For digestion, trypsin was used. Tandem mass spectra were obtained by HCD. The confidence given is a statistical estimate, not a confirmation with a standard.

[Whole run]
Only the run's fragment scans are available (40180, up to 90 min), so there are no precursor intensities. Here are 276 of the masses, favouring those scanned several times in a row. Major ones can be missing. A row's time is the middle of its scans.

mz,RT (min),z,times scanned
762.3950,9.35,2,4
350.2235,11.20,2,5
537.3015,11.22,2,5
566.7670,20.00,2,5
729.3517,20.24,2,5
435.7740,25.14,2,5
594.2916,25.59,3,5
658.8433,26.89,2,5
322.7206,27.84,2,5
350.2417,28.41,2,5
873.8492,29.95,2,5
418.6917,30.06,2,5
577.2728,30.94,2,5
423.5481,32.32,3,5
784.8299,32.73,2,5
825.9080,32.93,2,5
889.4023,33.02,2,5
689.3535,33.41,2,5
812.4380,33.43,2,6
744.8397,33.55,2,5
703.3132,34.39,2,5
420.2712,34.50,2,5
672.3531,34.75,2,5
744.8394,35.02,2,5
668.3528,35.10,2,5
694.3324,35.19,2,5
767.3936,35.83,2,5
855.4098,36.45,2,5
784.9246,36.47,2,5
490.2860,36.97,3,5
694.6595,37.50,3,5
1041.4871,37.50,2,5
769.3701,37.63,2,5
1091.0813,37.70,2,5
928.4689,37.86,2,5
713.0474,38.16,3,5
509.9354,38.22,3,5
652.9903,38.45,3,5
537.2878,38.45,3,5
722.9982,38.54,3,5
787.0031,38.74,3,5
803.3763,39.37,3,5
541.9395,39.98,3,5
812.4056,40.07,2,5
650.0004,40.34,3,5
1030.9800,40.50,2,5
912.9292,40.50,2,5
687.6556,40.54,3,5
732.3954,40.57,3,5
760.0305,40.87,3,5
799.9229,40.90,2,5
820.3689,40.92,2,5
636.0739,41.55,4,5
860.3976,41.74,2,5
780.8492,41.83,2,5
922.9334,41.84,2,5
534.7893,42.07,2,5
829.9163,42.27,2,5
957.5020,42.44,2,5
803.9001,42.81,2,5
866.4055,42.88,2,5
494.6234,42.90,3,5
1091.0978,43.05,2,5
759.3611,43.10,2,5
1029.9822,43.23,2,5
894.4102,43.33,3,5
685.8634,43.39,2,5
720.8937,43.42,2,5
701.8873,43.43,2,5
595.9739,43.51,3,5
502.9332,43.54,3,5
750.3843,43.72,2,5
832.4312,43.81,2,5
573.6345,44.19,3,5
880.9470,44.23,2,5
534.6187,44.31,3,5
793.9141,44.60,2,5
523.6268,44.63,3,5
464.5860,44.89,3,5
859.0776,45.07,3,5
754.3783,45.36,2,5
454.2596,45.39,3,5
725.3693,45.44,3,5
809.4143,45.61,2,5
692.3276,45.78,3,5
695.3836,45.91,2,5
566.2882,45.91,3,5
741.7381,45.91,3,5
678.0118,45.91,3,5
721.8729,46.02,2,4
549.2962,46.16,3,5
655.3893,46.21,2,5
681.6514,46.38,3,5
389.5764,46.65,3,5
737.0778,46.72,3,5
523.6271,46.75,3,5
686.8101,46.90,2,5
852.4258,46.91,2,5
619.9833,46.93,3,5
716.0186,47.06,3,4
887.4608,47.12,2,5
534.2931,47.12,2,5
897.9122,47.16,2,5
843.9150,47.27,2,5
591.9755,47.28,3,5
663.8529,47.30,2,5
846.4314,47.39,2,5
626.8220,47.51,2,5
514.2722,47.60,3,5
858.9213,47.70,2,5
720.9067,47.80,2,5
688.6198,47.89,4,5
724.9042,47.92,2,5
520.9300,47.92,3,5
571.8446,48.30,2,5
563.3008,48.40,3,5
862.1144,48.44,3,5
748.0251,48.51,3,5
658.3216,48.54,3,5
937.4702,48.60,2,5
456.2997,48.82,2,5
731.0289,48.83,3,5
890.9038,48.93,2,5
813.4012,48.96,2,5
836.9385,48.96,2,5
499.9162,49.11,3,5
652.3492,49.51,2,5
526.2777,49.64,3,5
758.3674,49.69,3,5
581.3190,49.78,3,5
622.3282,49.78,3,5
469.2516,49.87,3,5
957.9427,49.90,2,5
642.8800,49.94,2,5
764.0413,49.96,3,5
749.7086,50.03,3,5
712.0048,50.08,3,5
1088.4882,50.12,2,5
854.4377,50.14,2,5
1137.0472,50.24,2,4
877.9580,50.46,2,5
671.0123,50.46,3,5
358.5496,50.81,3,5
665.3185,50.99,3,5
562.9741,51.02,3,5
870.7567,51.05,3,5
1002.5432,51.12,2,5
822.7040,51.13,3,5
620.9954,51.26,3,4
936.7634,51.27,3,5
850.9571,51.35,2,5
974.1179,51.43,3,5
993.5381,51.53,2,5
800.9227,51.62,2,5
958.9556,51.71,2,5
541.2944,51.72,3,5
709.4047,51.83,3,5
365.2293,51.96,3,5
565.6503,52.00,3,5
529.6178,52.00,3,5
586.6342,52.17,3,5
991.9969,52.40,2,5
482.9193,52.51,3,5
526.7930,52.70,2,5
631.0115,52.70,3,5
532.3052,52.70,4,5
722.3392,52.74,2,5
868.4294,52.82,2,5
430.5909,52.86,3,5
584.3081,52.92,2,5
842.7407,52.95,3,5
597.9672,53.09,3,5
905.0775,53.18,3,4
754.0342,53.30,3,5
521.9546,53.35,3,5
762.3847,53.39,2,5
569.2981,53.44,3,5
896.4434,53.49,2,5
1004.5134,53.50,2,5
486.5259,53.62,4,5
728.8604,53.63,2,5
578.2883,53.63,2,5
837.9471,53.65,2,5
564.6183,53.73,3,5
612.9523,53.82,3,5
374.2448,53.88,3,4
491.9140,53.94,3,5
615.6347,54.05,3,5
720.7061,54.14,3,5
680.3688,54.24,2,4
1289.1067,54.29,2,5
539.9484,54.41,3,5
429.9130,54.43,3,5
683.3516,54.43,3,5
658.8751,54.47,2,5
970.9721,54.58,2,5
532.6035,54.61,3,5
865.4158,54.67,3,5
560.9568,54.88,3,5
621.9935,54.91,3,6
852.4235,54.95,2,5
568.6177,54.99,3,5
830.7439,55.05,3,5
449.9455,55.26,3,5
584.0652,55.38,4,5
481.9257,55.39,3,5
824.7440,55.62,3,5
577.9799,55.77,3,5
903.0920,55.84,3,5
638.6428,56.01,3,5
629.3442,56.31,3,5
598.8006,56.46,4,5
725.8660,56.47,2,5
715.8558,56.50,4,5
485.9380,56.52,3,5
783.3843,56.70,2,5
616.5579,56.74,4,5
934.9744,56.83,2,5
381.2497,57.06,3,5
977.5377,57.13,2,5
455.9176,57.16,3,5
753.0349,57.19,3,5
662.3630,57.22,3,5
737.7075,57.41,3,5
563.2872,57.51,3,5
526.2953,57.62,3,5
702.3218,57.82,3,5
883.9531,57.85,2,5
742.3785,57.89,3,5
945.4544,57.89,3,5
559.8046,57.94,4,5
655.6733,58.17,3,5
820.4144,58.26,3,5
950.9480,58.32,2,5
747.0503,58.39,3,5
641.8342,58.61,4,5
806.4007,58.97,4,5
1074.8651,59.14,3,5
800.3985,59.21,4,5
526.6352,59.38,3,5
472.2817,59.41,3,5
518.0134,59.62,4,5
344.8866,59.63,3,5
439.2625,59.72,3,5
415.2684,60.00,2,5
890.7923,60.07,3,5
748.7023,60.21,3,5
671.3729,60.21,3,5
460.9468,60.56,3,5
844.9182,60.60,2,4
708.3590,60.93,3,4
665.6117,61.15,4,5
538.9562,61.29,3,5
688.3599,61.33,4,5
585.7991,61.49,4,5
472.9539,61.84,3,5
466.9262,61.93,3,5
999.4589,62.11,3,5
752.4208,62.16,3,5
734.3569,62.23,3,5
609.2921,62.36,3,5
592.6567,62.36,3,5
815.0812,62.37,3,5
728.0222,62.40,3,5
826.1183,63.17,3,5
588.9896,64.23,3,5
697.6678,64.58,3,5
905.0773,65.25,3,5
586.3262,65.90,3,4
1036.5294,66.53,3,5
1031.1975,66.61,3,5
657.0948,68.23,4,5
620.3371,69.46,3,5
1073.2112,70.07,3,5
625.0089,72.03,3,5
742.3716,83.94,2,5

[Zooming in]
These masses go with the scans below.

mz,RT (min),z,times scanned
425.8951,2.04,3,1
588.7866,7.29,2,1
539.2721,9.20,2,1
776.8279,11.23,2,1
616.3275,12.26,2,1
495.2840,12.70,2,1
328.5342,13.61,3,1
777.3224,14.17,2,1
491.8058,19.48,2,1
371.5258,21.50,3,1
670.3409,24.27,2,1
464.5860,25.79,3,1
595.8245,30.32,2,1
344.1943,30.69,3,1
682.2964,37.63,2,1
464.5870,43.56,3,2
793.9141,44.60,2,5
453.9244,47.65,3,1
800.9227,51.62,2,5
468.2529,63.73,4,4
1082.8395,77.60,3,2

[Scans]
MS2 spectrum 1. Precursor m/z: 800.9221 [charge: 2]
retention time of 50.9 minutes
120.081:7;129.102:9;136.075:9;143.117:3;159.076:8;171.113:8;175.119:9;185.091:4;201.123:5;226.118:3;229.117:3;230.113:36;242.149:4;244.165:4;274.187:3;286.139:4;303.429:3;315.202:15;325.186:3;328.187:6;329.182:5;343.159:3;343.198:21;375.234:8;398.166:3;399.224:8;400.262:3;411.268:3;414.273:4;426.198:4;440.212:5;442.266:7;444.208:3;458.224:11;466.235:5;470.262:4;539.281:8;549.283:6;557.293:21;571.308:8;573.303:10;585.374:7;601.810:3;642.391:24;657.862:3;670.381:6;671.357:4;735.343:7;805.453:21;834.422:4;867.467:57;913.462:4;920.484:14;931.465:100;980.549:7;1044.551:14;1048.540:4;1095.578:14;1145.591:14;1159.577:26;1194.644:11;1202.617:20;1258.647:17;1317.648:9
Fragment assignments: none
Candidate: unassigned

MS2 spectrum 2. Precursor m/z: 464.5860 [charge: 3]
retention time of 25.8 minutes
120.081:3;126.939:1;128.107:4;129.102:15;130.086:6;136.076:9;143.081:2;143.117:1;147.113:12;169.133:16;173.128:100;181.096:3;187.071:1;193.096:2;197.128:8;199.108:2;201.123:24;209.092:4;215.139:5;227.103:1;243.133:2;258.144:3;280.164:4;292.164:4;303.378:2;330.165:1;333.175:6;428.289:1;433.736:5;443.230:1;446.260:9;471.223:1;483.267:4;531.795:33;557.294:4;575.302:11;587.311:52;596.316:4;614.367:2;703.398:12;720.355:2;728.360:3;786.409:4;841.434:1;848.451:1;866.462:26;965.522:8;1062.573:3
Fragment assignments: 147.113 -> y1 +K, 333.175 -> y3 +GE, 446.260 -> y4 +L, 575.302 -> y5 +E, 703.398 -> y6 +K, 866.462 -> y7 +Y, 433.736 -> y7^2, 965.522 -> y8 +V, 483.267 -> y8^2, 1062.573 -> y9 +P, 531.795 -> y9^2, 596.316 -> y10^2 +E, 201.123 -> b2 +SL, 330.165 -> b3 +E, 129.102 -> y1-H2O, 130.086 -> y1-NH3, 258.144 -> y2-H2O, 557.294 -> y5-H2O, 848.451 -> y7-H2O, 587.311 -> y10-H2O^2, 173.128 -> a2, 169.133 -> int. PV-CO, 187.071 -> int. GE, 197.128 -> int. PV, 199.108 -> int. EP-CO, 209.092 -> int. EP-H2O, 215.139 -> int. LE-CO, 227.103 -> int. EP, 243.133 -> int. LE, 292.164 -> int. YK, 136.076 -> imm. Y
Candidate: SLEPVYKELGEK
Probability: 0.99
Alternatives: -

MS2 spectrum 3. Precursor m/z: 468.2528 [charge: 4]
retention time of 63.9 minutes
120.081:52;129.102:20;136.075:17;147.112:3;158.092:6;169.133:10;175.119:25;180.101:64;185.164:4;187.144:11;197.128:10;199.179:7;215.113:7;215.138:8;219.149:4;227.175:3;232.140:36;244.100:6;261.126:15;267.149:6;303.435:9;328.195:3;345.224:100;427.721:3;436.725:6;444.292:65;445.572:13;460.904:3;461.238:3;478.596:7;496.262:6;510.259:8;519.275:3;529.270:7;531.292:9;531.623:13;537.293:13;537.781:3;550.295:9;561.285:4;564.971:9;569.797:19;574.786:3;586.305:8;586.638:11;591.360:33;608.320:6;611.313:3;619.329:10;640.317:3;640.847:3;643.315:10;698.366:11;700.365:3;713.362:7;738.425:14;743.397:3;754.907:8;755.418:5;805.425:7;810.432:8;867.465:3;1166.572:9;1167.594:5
Fragment assignments: 175.119 -> y1 +R, 232.140 -> y2 +G, 345.224 -> y3 +L, 444.292 -> y4 +V, 591.360 -> y5 +F, 738.425 -> y6 +F, 867.465 -> y7 +E, 640.847 -> y10^2 +REK, 698.366 -> y11^2 +D, 754.907 -> y12^2 +L, 805.425 -> y13^2 +T, 537.293 -> y13^3, 158.092 -> y1-NH3, 215.113 -> y2-NH3, 328.195 -> y3-NH3, 187.144 -> int. TL-CO, 197.128 -> int. TL-H2O, 215.138 -> int. TL, 529.270 -> int. DREK, 120.081 -> imm. F
Candidate: QMTLDREKEFFVLGR as its M+1 isotope
Probability: 0.90
Alternatives: -

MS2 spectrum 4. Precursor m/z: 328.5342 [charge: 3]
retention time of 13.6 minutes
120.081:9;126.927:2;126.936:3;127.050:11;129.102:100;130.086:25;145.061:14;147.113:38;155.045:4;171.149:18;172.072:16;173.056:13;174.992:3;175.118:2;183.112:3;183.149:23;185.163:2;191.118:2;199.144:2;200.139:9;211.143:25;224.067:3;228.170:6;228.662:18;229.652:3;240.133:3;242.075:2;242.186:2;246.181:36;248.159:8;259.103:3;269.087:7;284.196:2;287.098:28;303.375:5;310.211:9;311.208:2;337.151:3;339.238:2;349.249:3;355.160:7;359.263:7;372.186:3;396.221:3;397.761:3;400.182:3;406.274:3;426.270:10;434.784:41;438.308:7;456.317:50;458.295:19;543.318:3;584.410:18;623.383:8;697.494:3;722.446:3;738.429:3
Fragment assignments: none
Candidate: none found

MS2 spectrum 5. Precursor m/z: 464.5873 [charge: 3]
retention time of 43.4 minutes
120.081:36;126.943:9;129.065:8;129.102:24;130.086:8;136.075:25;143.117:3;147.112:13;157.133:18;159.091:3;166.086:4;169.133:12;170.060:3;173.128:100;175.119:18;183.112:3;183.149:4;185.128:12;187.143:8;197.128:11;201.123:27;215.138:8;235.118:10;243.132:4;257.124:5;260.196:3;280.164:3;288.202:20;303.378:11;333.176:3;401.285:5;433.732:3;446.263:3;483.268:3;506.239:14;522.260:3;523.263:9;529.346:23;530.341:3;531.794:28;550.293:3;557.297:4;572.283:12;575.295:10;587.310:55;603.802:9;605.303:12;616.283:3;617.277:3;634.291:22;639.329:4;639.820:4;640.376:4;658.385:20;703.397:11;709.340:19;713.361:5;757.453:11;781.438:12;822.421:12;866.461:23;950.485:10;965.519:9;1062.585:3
The same precursor as scan 2, but 18 min later. Shared peaks include scan 2's y4, y6, y7, y7^2, y8, y8^2, y9 and y9^2.
Fragment assignments: 147.112 -> y1 +K, 333.176 -> y3 +GE, 446.263 -> y4 +L, 703.397 -> y6 +KE, 866.461 -> y7 +Y, 433.732 -> y7^2, 965.519 -> y8 +V, 483.268 -> y8^2, 1062.585 -> y9 +P, 531.794 -> y9^2, 201.123 -> b2 +SL, 129.102 -> y1-H2O, 130.086 -> y1-NH3, 557.297 -> y5-H2O, 587.310 -> y10-H2O^2, 183.112 -> b2-H2O, 173.128 -> a2, 169.133 -> int. PV-CO, 197.128 -> int. PV, 215.138 -> int. LE-CO, 243.132 -> int. LE, 136.075 -> imm. Y
Candidate: SLEPVYKELGEK
Probability: 0.99
Alternatives: -

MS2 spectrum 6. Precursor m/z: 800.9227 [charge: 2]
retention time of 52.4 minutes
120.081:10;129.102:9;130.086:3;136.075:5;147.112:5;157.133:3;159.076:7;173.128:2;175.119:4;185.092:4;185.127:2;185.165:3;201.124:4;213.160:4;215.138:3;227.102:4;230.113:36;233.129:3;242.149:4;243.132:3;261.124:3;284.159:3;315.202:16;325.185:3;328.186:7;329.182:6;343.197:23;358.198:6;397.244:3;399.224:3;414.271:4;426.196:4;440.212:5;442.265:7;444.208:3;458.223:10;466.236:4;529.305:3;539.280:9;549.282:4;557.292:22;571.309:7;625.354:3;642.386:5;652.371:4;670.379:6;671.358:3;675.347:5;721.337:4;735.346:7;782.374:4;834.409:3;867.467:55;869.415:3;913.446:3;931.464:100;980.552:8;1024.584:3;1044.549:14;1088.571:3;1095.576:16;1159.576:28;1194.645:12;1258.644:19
Fragment assignments: none
Candidate: no confident match

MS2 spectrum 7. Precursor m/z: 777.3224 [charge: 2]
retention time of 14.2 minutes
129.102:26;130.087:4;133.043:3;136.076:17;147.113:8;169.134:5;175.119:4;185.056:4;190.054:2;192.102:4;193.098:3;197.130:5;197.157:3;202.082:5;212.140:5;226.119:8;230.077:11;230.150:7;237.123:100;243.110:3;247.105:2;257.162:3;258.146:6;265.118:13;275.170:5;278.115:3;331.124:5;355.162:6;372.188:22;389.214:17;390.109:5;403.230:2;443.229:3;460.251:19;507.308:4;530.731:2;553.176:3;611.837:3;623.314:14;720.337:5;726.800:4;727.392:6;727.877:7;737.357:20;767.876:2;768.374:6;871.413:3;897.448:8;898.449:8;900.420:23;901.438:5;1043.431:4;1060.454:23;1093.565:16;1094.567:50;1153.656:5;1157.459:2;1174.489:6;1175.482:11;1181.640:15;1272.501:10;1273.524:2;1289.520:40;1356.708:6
Fragment assignments: 147.113 -> y1 +K, 275.170 -> y2 +Q, 389.214 -> y3 +N, 460.251 -> y4 +A, 623.314 -> y5 +Y, 737.357 -> y6 +N, 900.420 -> y7 +Y, 1060.454 -> y8 +C(cam), 530.731 -> y8^2, 1175.482 -> y9 +N(deam), 1289.520 -> y10 +N, 726.800 -> y11^2 +Y, 265.118 -> b2 +TY, 129.102 -> y1-H2O, 130.087 -> y1-NH3, 257.162 -> y2-H2O, 258.146 -> y2-NH3, 372.188 -> y3-NH3, 443.229 -> y4-NH3, 720.337 -> y6-NH3, 1043.431 -> y8-NH3, 1272.501 -> y10-NH3, 247.105 -> b2-H2O, 237.123 -> a2, 202.082 -> int. NN(deam)-CO, 230.077 -> int. NN(deam), 243.110 -> int. NQ, 278.115 -> int. YN, 390.109 -> int. NN(deam)C(cam), 133.043 -> imm. C(cam), 136.076 -> imm. Y
Candidate: TYNN(deam)C(cam)YNYANQK
Probability: 0.55
Alternatives: TYN(deam)NC(cam)YNYANQK - 0.45
These differ only in where the modification sits.

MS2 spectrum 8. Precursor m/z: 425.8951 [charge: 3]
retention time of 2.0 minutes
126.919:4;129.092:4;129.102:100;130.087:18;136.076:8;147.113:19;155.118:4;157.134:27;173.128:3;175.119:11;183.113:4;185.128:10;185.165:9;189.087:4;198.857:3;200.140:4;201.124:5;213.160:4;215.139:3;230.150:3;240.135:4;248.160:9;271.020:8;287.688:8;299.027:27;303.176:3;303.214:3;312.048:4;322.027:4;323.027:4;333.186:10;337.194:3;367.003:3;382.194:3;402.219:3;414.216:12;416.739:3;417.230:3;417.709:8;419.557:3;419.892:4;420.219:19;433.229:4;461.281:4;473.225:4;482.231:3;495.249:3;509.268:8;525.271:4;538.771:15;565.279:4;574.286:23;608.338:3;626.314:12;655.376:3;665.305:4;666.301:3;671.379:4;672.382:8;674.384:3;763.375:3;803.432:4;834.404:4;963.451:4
Fragment assignments: 147.113 -> y1 +K, 248.160 -> y2 +T, 525.271 -> y4 +NY, 626.314 -> y5 +T, 763.375 -> y6 +H, 382.194 -> y6^2, 834.404 -> y7 +A, 417.709 -> y7^2, 963.451 -> y8 +E, 482.231 -> y8^2, 538.771 -> y9^2 +I, 574.286 -> y10^2 +A, 200.140 -> b2 +KA, 433.229 -> b8^2, 565.279 -> b10^2 +YT, 129.102 -> y1-H2O, 130.087 -> y1-NH3, 230.150 -> y2-H2O, 473.225 -> y8-H2O^2, 183.113 -> b2-NH3, 419.892 -> prec-H2O^3, 420.219 -> prec-NH3^3, 136.076 -> imm. Y
Candidate: KAIEAHTNYTK
Probability: 0.99
Alternatives: -

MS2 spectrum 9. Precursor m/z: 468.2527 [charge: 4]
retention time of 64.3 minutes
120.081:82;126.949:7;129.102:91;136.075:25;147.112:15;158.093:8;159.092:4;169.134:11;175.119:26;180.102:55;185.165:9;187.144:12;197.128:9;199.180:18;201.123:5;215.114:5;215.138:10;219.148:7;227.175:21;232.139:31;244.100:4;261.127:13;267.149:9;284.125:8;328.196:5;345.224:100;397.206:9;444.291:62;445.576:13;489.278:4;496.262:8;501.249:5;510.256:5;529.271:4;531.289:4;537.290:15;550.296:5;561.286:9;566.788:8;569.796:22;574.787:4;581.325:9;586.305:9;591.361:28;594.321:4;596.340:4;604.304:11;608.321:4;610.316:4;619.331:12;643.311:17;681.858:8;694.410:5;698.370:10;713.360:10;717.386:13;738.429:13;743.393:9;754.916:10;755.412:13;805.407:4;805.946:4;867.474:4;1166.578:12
Fragment assignments: 175.119 -> y1 +R, 232.139 -> y2 +G, 345.224 -> y3 +L, 444.291 -> y4 +V, 591.361 -> y5 +F, 738.429 -> y6 +F, 867.474 -> y7 +E, 698.370 -> y11^2, 754.916 -> y12^2 +L, 537.290 -> y13^3 +T, 158.093 -> y1-NH3, 215.114 -> y2-NH3, 328.196 -> y3-NH3, 489.278 -> y8-H2O^2, 187.144 -> int. TL-CO, 197.128 -> int. TL-H2O, 215.138 -> int. TL, 529.271 -> int. DREK, 120.081 -> imm. F, 755.412 -> y12^2 13C
Candidate: QMTLDREKEFFVLGR as its M+1 isotope
Probability: 0.90
Alternatives: -

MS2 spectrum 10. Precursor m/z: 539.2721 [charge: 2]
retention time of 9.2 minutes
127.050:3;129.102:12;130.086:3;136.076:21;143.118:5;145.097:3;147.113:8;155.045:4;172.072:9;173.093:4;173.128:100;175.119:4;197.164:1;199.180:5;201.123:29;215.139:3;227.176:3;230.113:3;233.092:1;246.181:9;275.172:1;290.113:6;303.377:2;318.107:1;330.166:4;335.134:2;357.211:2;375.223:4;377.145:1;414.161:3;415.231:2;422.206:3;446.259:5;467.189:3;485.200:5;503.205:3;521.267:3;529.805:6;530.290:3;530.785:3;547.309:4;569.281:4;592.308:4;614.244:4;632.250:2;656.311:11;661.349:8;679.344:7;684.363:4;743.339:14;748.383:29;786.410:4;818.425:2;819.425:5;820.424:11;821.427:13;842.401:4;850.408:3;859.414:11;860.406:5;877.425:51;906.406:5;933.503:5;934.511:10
Fragment assignments: 147.113 -> y1 +K, 246.181 -> y2 +V, 375.223 -> y3 +E, 446.259 -> y4 +A, 547.309 -> y5 +T, 661.349 -> y6 +N, 748.383 -> y7 +S, 877.425 -> y8 +E, 201.123 -> b2 +SL, 330.166 -> b3 +E, 129.102 -> y1-H2O, 130.086 -> y1-NH3, 357.211 -> y3-H2O, 859.414 -> y8-H2O, 860.406 -> y8-NH3, 173.128 -> a2, 145.097 -> int. TA-CO, 173.093 -> int. TA
Candidate: SLESNTAEVK
Probability: 0.90
Alternatives: -
Probable co-eluting peptide: GNYSSFM(ox)QK, 2+, precursor 539.24. Ions: 172.072 -> b2, 275.172 -> y2, 335.134 -> b3, 422.206 -> y3, 656.311 -> y5, 743.339 -> y6, 906.406 -> y7

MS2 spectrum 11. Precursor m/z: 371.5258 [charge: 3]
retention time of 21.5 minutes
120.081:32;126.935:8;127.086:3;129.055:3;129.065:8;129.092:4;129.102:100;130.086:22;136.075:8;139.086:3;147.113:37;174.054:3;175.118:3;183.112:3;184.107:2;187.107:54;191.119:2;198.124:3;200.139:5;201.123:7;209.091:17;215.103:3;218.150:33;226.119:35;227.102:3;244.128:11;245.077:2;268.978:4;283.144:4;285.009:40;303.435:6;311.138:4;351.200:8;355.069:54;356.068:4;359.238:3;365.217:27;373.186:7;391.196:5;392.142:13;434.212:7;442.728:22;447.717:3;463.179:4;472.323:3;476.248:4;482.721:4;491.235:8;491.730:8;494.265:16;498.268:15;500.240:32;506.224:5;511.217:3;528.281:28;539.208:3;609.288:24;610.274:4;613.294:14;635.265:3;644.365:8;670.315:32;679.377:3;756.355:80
Fragment assignments: 147.113 -> y1 +K, 218.150 -> y2 +A, 365.217 -> y3 +F, 183.112 -> y3^2, 494.265 -> y4 +E, 609.288 -> y5 +D, 756.355 -> y6 +F, 442.728 -> y7^2 +K, 500.240 -> y8^2 +D, 129.102 -> y1-H2O, 130.086 -> y1-NH3, 200.139 -> y2-H2O, 476.248 -> y4-H2O, 434.212 -> y7-NH3^2, 491.235 -> y8-H2O^2, 491.730 -> y8-NH3^2, 244.128 -> b4-NH3^2, 201.123 -> a2, 245.077 -> int. DE, 391.196 -> int. DKF, 392.142 -> int. FDE, 463.179 -> int. DEFA, 506.224 -> int. DKFD, 120.081 -> imm. F
Candidate: IDKFDEFAK
Probability: 0.99
Alternatives: -

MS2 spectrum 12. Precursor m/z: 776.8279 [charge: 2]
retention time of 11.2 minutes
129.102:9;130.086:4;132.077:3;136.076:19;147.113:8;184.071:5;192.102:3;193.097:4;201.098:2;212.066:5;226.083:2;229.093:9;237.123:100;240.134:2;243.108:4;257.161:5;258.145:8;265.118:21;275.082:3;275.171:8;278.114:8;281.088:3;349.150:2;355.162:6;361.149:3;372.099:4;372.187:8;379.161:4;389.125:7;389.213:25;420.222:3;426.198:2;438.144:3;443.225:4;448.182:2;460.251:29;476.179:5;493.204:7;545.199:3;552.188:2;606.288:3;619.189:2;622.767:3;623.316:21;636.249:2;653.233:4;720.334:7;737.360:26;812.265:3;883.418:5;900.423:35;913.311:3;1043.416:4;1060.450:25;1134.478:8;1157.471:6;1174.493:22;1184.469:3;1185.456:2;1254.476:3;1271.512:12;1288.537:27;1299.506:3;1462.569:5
Fragment assignments: 147.113 -> y1 +K, 275.171 -> y2 +Q, 389.213 -> y3 +N, 460.251 -> y4 +A, 623.316 -> y5 +Y, 737.360 -> y6 +N, 900.423 -> y7 +Y, 1060.450 -> y8 +C(cam), 1174.493 -> y9 +N, 1288.537 -> y10 +N, 265.118 -> b2 +TY, 379.161 -> b3 +N, 493.204 -> b4 +N, 653.233 -> b5 +C(cam), 129.102 -> y1-H2O, 130.086 -> y1-NH3, 257.161 -> y2-H2O, 258.145 -> y2-NH3, 372.187 -> y3-NH3, 443.225 -> y4-NH3, 606.288 -> y5-NH3, 720.334 -> y6-NH3, 1043.416 -> y8-NH3, 1157.471 -> y9-NH3, 1271.512 -> y10-NH3, 361.149 -> b3-H2O, 476.179 -> b4-NH3, 913.311 -> b7-NH3, 237.123 -> a2, 201.098 -> int. NN-CO, 229.093 -> int. NN, 243.108 -> int. NQ, 275.082 -> int. NC(cam), 278.114 -> int. YN, 349.150 -> int. NYA, 389.125 -> int. NNC(cam), 438.144 -> int. NC(cam)Y, 552.188 -> int. YNNC(cam), 136.076 -> imm. Y
Candidate: TYNNC(cam)YNYANQK
Probability: 0.99
Alternatives: -

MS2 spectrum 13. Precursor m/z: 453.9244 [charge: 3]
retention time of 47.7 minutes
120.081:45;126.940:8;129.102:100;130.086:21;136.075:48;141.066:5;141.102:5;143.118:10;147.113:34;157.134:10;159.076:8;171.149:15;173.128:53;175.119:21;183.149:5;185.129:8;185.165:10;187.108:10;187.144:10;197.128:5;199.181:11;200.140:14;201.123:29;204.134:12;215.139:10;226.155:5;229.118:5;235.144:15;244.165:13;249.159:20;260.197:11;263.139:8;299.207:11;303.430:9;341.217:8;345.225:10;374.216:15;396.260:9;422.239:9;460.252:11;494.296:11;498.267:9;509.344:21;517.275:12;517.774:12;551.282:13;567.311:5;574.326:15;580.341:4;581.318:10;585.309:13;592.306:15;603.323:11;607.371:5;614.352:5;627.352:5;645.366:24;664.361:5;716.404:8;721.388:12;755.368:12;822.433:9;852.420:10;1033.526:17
Fragment assignments: 147.113 -> y1 +K, 204.134 -> y2 +G, 422.239 -> y4 +AF, 551.282 -> y5 +E, 664.361 -> y6 +L, 1033.526 -> y11, 517.275 -> y11^2, 581.318 -> y12^2 +K, 129.102 -> y1-H2O, 130.086 -> y1-NH3, 187.108 -> y2-NH3, 171.149 -> a2, 120.081 -> imm. F, 517.774 -> y11^2 13C
Candidate: VVKPGSGALEAFGK
Probability: 0.95
Alternatives: -
Probable co-eluting peptide: KAVPLPYGPQYK, 3+, precursor 454.26. Ions: 200.140 -> b2, 299.207 -> b3, 396.260 -> b4, 509.344 -> b5, 592.306 -> y5, 755.368 -> y6, 852.420 -> y7

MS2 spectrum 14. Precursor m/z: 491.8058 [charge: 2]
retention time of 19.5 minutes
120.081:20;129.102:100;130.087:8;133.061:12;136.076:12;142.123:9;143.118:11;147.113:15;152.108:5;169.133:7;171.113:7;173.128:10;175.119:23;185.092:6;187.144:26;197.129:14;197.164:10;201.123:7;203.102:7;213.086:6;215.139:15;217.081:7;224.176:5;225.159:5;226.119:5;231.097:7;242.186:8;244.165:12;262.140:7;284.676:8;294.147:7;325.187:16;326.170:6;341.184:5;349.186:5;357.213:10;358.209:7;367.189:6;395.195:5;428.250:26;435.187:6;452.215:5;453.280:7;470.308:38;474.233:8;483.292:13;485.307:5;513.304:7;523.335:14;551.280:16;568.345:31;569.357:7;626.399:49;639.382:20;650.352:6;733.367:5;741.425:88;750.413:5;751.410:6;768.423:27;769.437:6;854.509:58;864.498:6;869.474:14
Fragment assignments: 175.119 -> y1 +R, 470.308 -> y4 +PVV, 626.399 -> y6 +GV, 741.425 -> y7 +D, 854.509 -> y8 +L, 242.186 -> b2 +KL, 357.213 -> b3 +D, 513.304 -> b5 +GV, 453.280 -> y4-NH3, 224.176 -> b2-H2O, 225.159 -> b2-NH3, 485.307 -> a5, 483.292 -> prec-NH3^2
Candidate: KLDGVPVVR
Probability: 0.99
Alternatives: -

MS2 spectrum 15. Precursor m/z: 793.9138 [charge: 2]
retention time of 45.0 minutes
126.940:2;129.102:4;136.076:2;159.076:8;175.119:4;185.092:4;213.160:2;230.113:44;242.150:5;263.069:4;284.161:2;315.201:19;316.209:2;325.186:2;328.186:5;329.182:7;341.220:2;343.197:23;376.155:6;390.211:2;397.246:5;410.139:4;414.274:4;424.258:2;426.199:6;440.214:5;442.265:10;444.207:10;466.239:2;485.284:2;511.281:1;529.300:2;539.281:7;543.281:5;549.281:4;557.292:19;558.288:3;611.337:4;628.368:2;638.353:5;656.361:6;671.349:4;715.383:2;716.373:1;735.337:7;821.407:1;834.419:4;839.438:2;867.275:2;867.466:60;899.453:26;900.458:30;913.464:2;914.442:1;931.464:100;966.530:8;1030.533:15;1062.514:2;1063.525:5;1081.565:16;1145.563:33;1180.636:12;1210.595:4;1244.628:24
Fragment assignments: 175.119 -> y1 +R, 549.281 -> y5, 735.337 -> y7 +GE, 834.419 -> y8 +V, 931.464 -> y9 +P, 466.239 -> y9^2, 1030.533 -> y10 +V, 1145.563 -> y11 +D, 1244.628 -> y12 +V, 159.076 -> b2 +TG, 230.113 -> b3 +A, 343.197 -> b4 +I, 442.265 -> b5 +V, 557.292 -> b6 +D, 656.361 -> b7 +V, 485.284 -> y5-CH4SO, 671.349 -> y7-CH4SO, 867.466 -> y9-CH4SO, 913.464 -> y9-H2O, 914.442 -> y9-NH3, 966.530 -> y10-CH4SO, 1081.565 -> y11-CH4SO, 1180.636 -> y12-CH4SO, 325.186 -> b4-H2O, 424.258 -> b5-H2O, 539.281 -> b6-H2O, 638.353 -> b7-H2O, 315.201 -> a4, 529.300 -> a6, 628.368 -> a7, 213.160 -> int. IV, 242.150 -> int. GAI, 328.186 -> int. IVD, 341.220 -> int. GAIV, 440.214 -> int. PVGEG
Candidate: TGAIVDVPVGEGM(ox)LGR
Probability: 0.99
Alternatives: -

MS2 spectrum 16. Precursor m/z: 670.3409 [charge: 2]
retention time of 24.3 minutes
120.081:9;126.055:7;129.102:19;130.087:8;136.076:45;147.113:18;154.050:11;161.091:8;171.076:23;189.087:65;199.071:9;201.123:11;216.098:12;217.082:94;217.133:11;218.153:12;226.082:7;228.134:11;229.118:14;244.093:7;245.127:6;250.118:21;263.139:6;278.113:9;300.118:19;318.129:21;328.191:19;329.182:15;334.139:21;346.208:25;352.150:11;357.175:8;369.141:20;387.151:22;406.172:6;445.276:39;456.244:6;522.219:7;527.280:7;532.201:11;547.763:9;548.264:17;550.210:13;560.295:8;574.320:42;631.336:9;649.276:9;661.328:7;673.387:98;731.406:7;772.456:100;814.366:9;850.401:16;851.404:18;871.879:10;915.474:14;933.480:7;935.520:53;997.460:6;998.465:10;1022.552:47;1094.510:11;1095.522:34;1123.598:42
Fragment assignments: 147.113 -> y1 +K, 218.153 -> y2 +A, 346.208 -> y3 +Q, 445.276 -> y4 +V, 574.320 -> y5 +E, 673.387 -> y6 +V, 772.456 -> y7 +V, 935.520 -> y8 +Y, 1022.552 -> y9 +S, 1123.598 -> y10 +T, 217.082 -> b2 +SE, 318.129 -> b3 +T, 129.102 -> y1-H2O, 130.087 -> y1-NH3, 201.123 -> y2-NH3, 329.182 -> y3-NH3, 328.191 -> y6-H2O^2, 199.071 -> b2-H2O, 300.118 -> b3-H2O, 387.151 -> b4-H2O, 550.210 -> b5-H2O, 649.276 -> b6-H2O, 189.087 -> a2, 661.328 -> prec-H2O^2, 228.134 -> int. VQ, 229.118 -> int. VE, 263.139 -> int. YV, 334.139 -> int. TSY-H2O, 352.150 -> int. TSY, 357.175 -> int. EVQ, 456.244 -> int. VEVQ, 136.076 -> imm. Y
Candidate: SETSYVVEVQAK
Probability: 0.99
Alternatives: -

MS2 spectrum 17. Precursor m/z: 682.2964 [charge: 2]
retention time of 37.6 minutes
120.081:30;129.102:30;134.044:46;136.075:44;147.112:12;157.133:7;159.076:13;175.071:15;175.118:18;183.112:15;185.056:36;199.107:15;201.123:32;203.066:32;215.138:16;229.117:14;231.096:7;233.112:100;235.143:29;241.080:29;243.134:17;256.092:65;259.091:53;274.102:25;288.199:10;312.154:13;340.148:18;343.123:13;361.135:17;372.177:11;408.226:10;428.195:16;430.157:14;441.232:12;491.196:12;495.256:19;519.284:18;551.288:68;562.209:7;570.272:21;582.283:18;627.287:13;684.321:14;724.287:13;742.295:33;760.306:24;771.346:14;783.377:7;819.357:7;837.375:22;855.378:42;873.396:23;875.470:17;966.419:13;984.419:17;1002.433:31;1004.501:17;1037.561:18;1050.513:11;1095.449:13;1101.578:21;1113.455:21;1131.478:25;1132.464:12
Fragment assignments: 134.044 -> y1 +D, 233.112 -> y2 +V, 491.196 -> y4 +EE, 203.066 -> b2 +DS, 274.102 -> b3 +A, 361.135 -> b4 +S, 562.209 -> b7 +SGG, 760.306 -> b9 +PT, 873.396 -> b10 +I, 1002.433 -> b11 +E, 1131.478 -> b12 +E, 185.056 -> b2-H2O, 256.092 -> b3-H2O, 343.123 -> b4-H2O, 430.157 -> b5-H2O, 742.295 -> b9-H2O, 855.378 -> b10-H2O, 984.419 -> b11-H2O, 1113.455 -> b12-H2O, 175.071 -> a2, 159.076 -> int. SA, 199.107 -> int. PT, 201.123 -> int. EV-CO, 215.138 -> int. TI, 229.117 -> int. EV, 231.096 -> int. EE-CO, 241.080 -> int. EE-H2O, 243.134 -> int. IE, 259.091 -> int. EE, 372.177 -> int. IEE, 441.232 -> int. PTIE, 570.272 -> int. PTIEE
Candidate: DSASSGGPTIEEVD
Probability: 0.99
Alternatives: -

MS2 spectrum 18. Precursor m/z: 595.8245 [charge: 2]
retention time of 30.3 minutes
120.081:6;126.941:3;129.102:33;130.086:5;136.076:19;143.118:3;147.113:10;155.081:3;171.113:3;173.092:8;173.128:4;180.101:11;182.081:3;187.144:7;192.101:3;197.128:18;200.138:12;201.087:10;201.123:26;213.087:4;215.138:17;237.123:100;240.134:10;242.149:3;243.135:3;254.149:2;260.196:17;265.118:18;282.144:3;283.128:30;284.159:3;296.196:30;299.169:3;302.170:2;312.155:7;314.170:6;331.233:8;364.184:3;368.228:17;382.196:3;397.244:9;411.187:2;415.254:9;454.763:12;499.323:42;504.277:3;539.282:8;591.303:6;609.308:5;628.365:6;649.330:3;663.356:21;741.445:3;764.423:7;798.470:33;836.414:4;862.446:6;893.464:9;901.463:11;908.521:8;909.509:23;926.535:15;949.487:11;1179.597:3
Fragment assignments: 260.196 -> y2 +KL, 331.233 -> y3 +A, 499.323 -> y5 +PA, 628.365 -> y6 +E, 741.445 -> y7 +L, 798.470 -> y8 +G, 926.535 -> y9 +Q, 265.118 -> b2 +TY, 908.521 -> y9-H2O, 909.509 -> y9-NH3, 454.763 -> y9-H2O^2, 237.123 -> a2, 143.118 -> int. GL-CO, 171.113 -> int. GL, 200.138 -> int. AK, 215.138 -> int. LE-CO, 240.134 -> int. PAA, 243.135 -> int. LE, 299.169 -> int. QGL, 368.228 -> int. PAAK, 136.076 -> imm. Y
Candidate: TYQGLEPAAKL
Probability: 0.99
Alternatives: -

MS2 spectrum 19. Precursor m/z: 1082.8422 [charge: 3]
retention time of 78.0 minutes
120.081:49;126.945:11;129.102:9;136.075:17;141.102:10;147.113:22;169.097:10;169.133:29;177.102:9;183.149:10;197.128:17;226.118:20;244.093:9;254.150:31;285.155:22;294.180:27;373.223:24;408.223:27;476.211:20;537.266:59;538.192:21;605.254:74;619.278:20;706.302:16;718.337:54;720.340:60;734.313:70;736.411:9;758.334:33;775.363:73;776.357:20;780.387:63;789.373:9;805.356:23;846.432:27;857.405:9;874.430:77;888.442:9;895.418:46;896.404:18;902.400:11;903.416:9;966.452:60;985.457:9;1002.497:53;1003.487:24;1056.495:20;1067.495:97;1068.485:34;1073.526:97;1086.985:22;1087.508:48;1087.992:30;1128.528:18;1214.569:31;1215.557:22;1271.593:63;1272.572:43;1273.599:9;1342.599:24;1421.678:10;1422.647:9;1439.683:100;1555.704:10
Fragment assignments: 147.113 -> y1 +K, 294.180 -> y2 +F, 408.223 -> y3 +N, 537.266 -> y4 +E, 780.387 -> y7 +GSV, 895.418 -> y8 +D, 966.452 -> y9 +A, 1067.495 -> y10 +T, 1214.569 -> y11 +F, 1271.593 -> y12 +G, 1439.683 -> y14 +PA, 720.340 -> y14^2, 1128.528 -> y21^2, 129.102 -> y1-H2O, 1421.678 -> y14-H2O, 1422.647 -> y14-NH3, 226.118 -> int. PAG, 244.093 -> int. ADG, 254.150 -> int. PVG, 285.155 -> int. GVQ, 120.081 -> imm. F
Candidate: AFENELGVQDPVGFWDPAGFTADGSVENFK as its M+3 isotope
Probability: 0.85
Alternatives: -

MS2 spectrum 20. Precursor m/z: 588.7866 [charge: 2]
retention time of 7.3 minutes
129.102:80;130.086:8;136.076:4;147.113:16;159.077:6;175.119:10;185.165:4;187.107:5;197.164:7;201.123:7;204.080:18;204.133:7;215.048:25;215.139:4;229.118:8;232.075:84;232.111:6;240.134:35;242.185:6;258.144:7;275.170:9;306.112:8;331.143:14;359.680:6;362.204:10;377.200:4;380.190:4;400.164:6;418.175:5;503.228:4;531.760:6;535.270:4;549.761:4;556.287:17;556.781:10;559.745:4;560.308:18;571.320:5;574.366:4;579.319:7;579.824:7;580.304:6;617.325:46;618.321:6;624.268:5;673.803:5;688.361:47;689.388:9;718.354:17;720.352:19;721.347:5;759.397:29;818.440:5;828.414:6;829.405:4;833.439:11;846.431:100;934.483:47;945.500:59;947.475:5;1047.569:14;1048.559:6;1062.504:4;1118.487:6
Fragment assignments: 147.113 -> y1 +K, 204.133 -> y2 +G, 275.170 -> y3 +A, 362.204 -> y4 +S, 560.308 -> y6 +PT, 617.325 -> y7 +G, 688.361 -> y8 +A, 759.397 -> y9 +A, 846.431 -> y10 +S, 945.500 -> y11 +V, 232.075 -> b2 +AC(cam), 331.143 -> b3 +V, 418.175 -> b4 +S, 129.102 -> y1-H2O, 130.086 -> y1-NH3, 187.107 -> y2-NH3, 258.144 -> y3-NH3, 828.414 -> y10-H2O, 829.405 -> y10-NH3, 400.164 -> b4-H2O, 204.080 -> a2, 159.077 -> int. SA
Candidate: AC(cam)VSAAGPTSAGK
Probability: 0.75
Alternatives: -

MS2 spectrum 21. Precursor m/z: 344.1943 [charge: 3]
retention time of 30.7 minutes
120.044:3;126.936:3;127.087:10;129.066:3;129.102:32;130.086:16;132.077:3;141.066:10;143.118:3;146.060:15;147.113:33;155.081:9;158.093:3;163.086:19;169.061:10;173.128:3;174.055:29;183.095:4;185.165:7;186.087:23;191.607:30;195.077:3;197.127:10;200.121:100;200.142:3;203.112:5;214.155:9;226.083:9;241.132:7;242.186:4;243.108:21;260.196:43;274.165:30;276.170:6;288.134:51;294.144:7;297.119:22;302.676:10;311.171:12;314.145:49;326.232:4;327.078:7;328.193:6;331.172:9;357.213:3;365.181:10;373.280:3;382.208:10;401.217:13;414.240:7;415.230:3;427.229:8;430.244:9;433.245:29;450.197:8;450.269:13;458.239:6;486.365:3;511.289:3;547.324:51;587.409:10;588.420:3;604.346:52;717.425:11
Fragment assignments: none
Candidate: no peptide assigned

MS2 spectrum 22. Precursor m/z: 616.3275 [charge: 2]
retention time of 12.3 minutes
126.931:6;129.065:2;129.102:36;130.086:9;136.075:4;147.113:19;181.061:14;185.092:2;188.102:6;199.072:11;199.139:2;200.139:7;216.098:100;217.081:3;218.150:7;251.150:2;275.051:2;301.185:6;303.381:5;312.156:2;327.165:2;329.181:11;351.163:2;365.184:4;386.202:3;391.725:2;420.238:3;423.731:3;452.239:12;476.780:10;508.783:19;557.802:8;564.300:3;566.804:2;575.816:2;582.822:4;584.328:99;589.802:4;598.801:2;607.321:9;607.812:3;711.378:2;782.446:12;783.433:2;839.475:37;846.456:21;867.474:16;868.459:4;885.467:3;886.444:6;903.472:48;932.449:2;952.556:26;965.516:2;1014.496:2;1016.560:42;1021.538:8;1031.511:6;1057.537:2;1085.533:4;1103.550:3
Fragment assignments: 147.113 -> y1 +K, 218.150 -> y2 +A, 365.184 -> y3 +M(ox), 846.456 -> y7, 423.731 -> y7^2, 903.472 -> y8 +G, 452.239 -> y8^2, 1016.560 -> y9 +L, 508.783 -> y9^2, 216.098 -> b2 +SQ, 329.181 -> b3 +L, 386.202 -> b4 +G, 867.474 -> b8, 1014.496 -> b9 +M(ox), 1085.533 -> b10 +A, 129.102 -> y1-H2O, 130.086 -> y1-NH3, 200.139 -> y2-H2O, 885.467 -> y8-H2O, 886.444 -> y8-NH3, 420.238 -> y8-CH4SO^2, 952.556 -> y9-CH4SO, 476.780 -> y9-CH4SO^2, 564.300 -> y10-NH3^2, 199.072 -> b2-NH3, 312.156 -> b3-NH3, 1021.538 -> b10-CH4SO, 188.102 -> a2, 301.185 -> a3, 839.475 -> a8, 584.328 -> prec-CH4SO^2, 607.321 -> prec-H2O^2, 607.812 -> prec-NH3^2
Candidate: SQLGPLRDM(ox)AK
Probability: 0.90
Alternatives: -

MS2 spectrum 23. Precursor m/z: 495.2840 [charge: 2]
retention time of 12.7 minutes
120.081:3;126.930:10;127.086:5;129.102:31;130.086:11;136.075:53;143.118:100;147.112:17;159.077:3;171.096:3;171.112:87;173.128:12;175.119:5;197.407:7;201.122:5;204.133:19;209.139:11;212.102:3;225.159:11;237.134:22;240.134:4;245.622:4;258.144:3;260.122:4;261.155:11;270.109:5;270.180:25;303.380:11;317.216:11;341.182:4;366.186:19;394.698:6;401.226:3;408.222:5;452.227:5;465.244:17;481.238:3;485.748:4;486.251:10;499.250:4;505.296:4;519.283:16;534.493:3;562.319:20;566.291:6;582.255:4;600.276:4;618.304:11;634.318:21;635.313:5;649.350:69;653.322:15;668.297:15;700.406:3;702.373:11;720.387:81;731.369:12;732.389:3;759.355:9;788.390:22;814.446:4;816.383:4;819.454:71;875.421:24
Fragment assignments: 147.112 -> y1 +K, 204.133 -> y2 +G, 317.216 -> y3 +L, 505.296 -> y5 +ST, 562.319 -> y6 +G, 649.350 -> y7 +S, 720.387 -> y8 +A, 819.454 -> y9 +V, 171.112 -> b2 +AV, 270.180 -> b3 +V, 129.102 -> y1-H2O, 130.086 -> y1-NH3, 702.373 -> y8-H2O, 401.226 -> y9-H2O^2, 143.118 -> a2, 159.077 -> int. AS, 240.134 -> int. VAS-H2O, 258.144 -> int. VAS
Candidate: AVVASGSTLGK
Probability: 0.99
Alternatives: -

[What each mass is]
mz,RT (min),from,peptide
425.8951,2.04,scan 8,KAIEAHTNYTK
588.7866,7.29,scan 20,AC(cam)VSAAGPTSAGK (uncertain)
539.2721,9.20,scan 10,SLESNTAEVK
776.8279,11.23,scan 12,TYNNC(cam)YNYANQK
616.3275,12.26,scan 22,SQLGPLRDM(ox)AK
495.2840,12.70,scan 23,AVVASGSTLGK
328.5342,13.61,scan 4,unknown
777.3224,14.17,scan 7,TYNN(deam)C(cam)YNYANQK (site uncertain)
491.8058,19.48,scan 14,KLDGVPVVR
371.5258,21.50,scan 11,IDKFDEFAK
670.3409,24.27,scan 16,SETSYVVEVQAK
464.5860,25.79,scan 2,SLEPVYKELGEK
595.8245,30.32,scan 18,TYQGLEPAAKL
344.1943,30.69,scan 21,unknown
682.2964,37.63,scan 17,DSASSGGPTIEEVD
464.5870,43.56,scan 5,SLEPVYKELGEK
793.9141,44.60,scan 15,TGAIVDVPVGEGM(ox)LGR
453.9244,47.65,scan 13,VVKPGSGALEAFGK
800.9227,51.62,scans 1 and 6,unknown
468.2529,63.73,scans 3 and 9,QMTLDREKEFFVLGR as its M+1 isotope
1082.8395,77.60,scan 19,AFENELGVQDPVGFWDPAGFTADGSVENFK as its M+3 isotope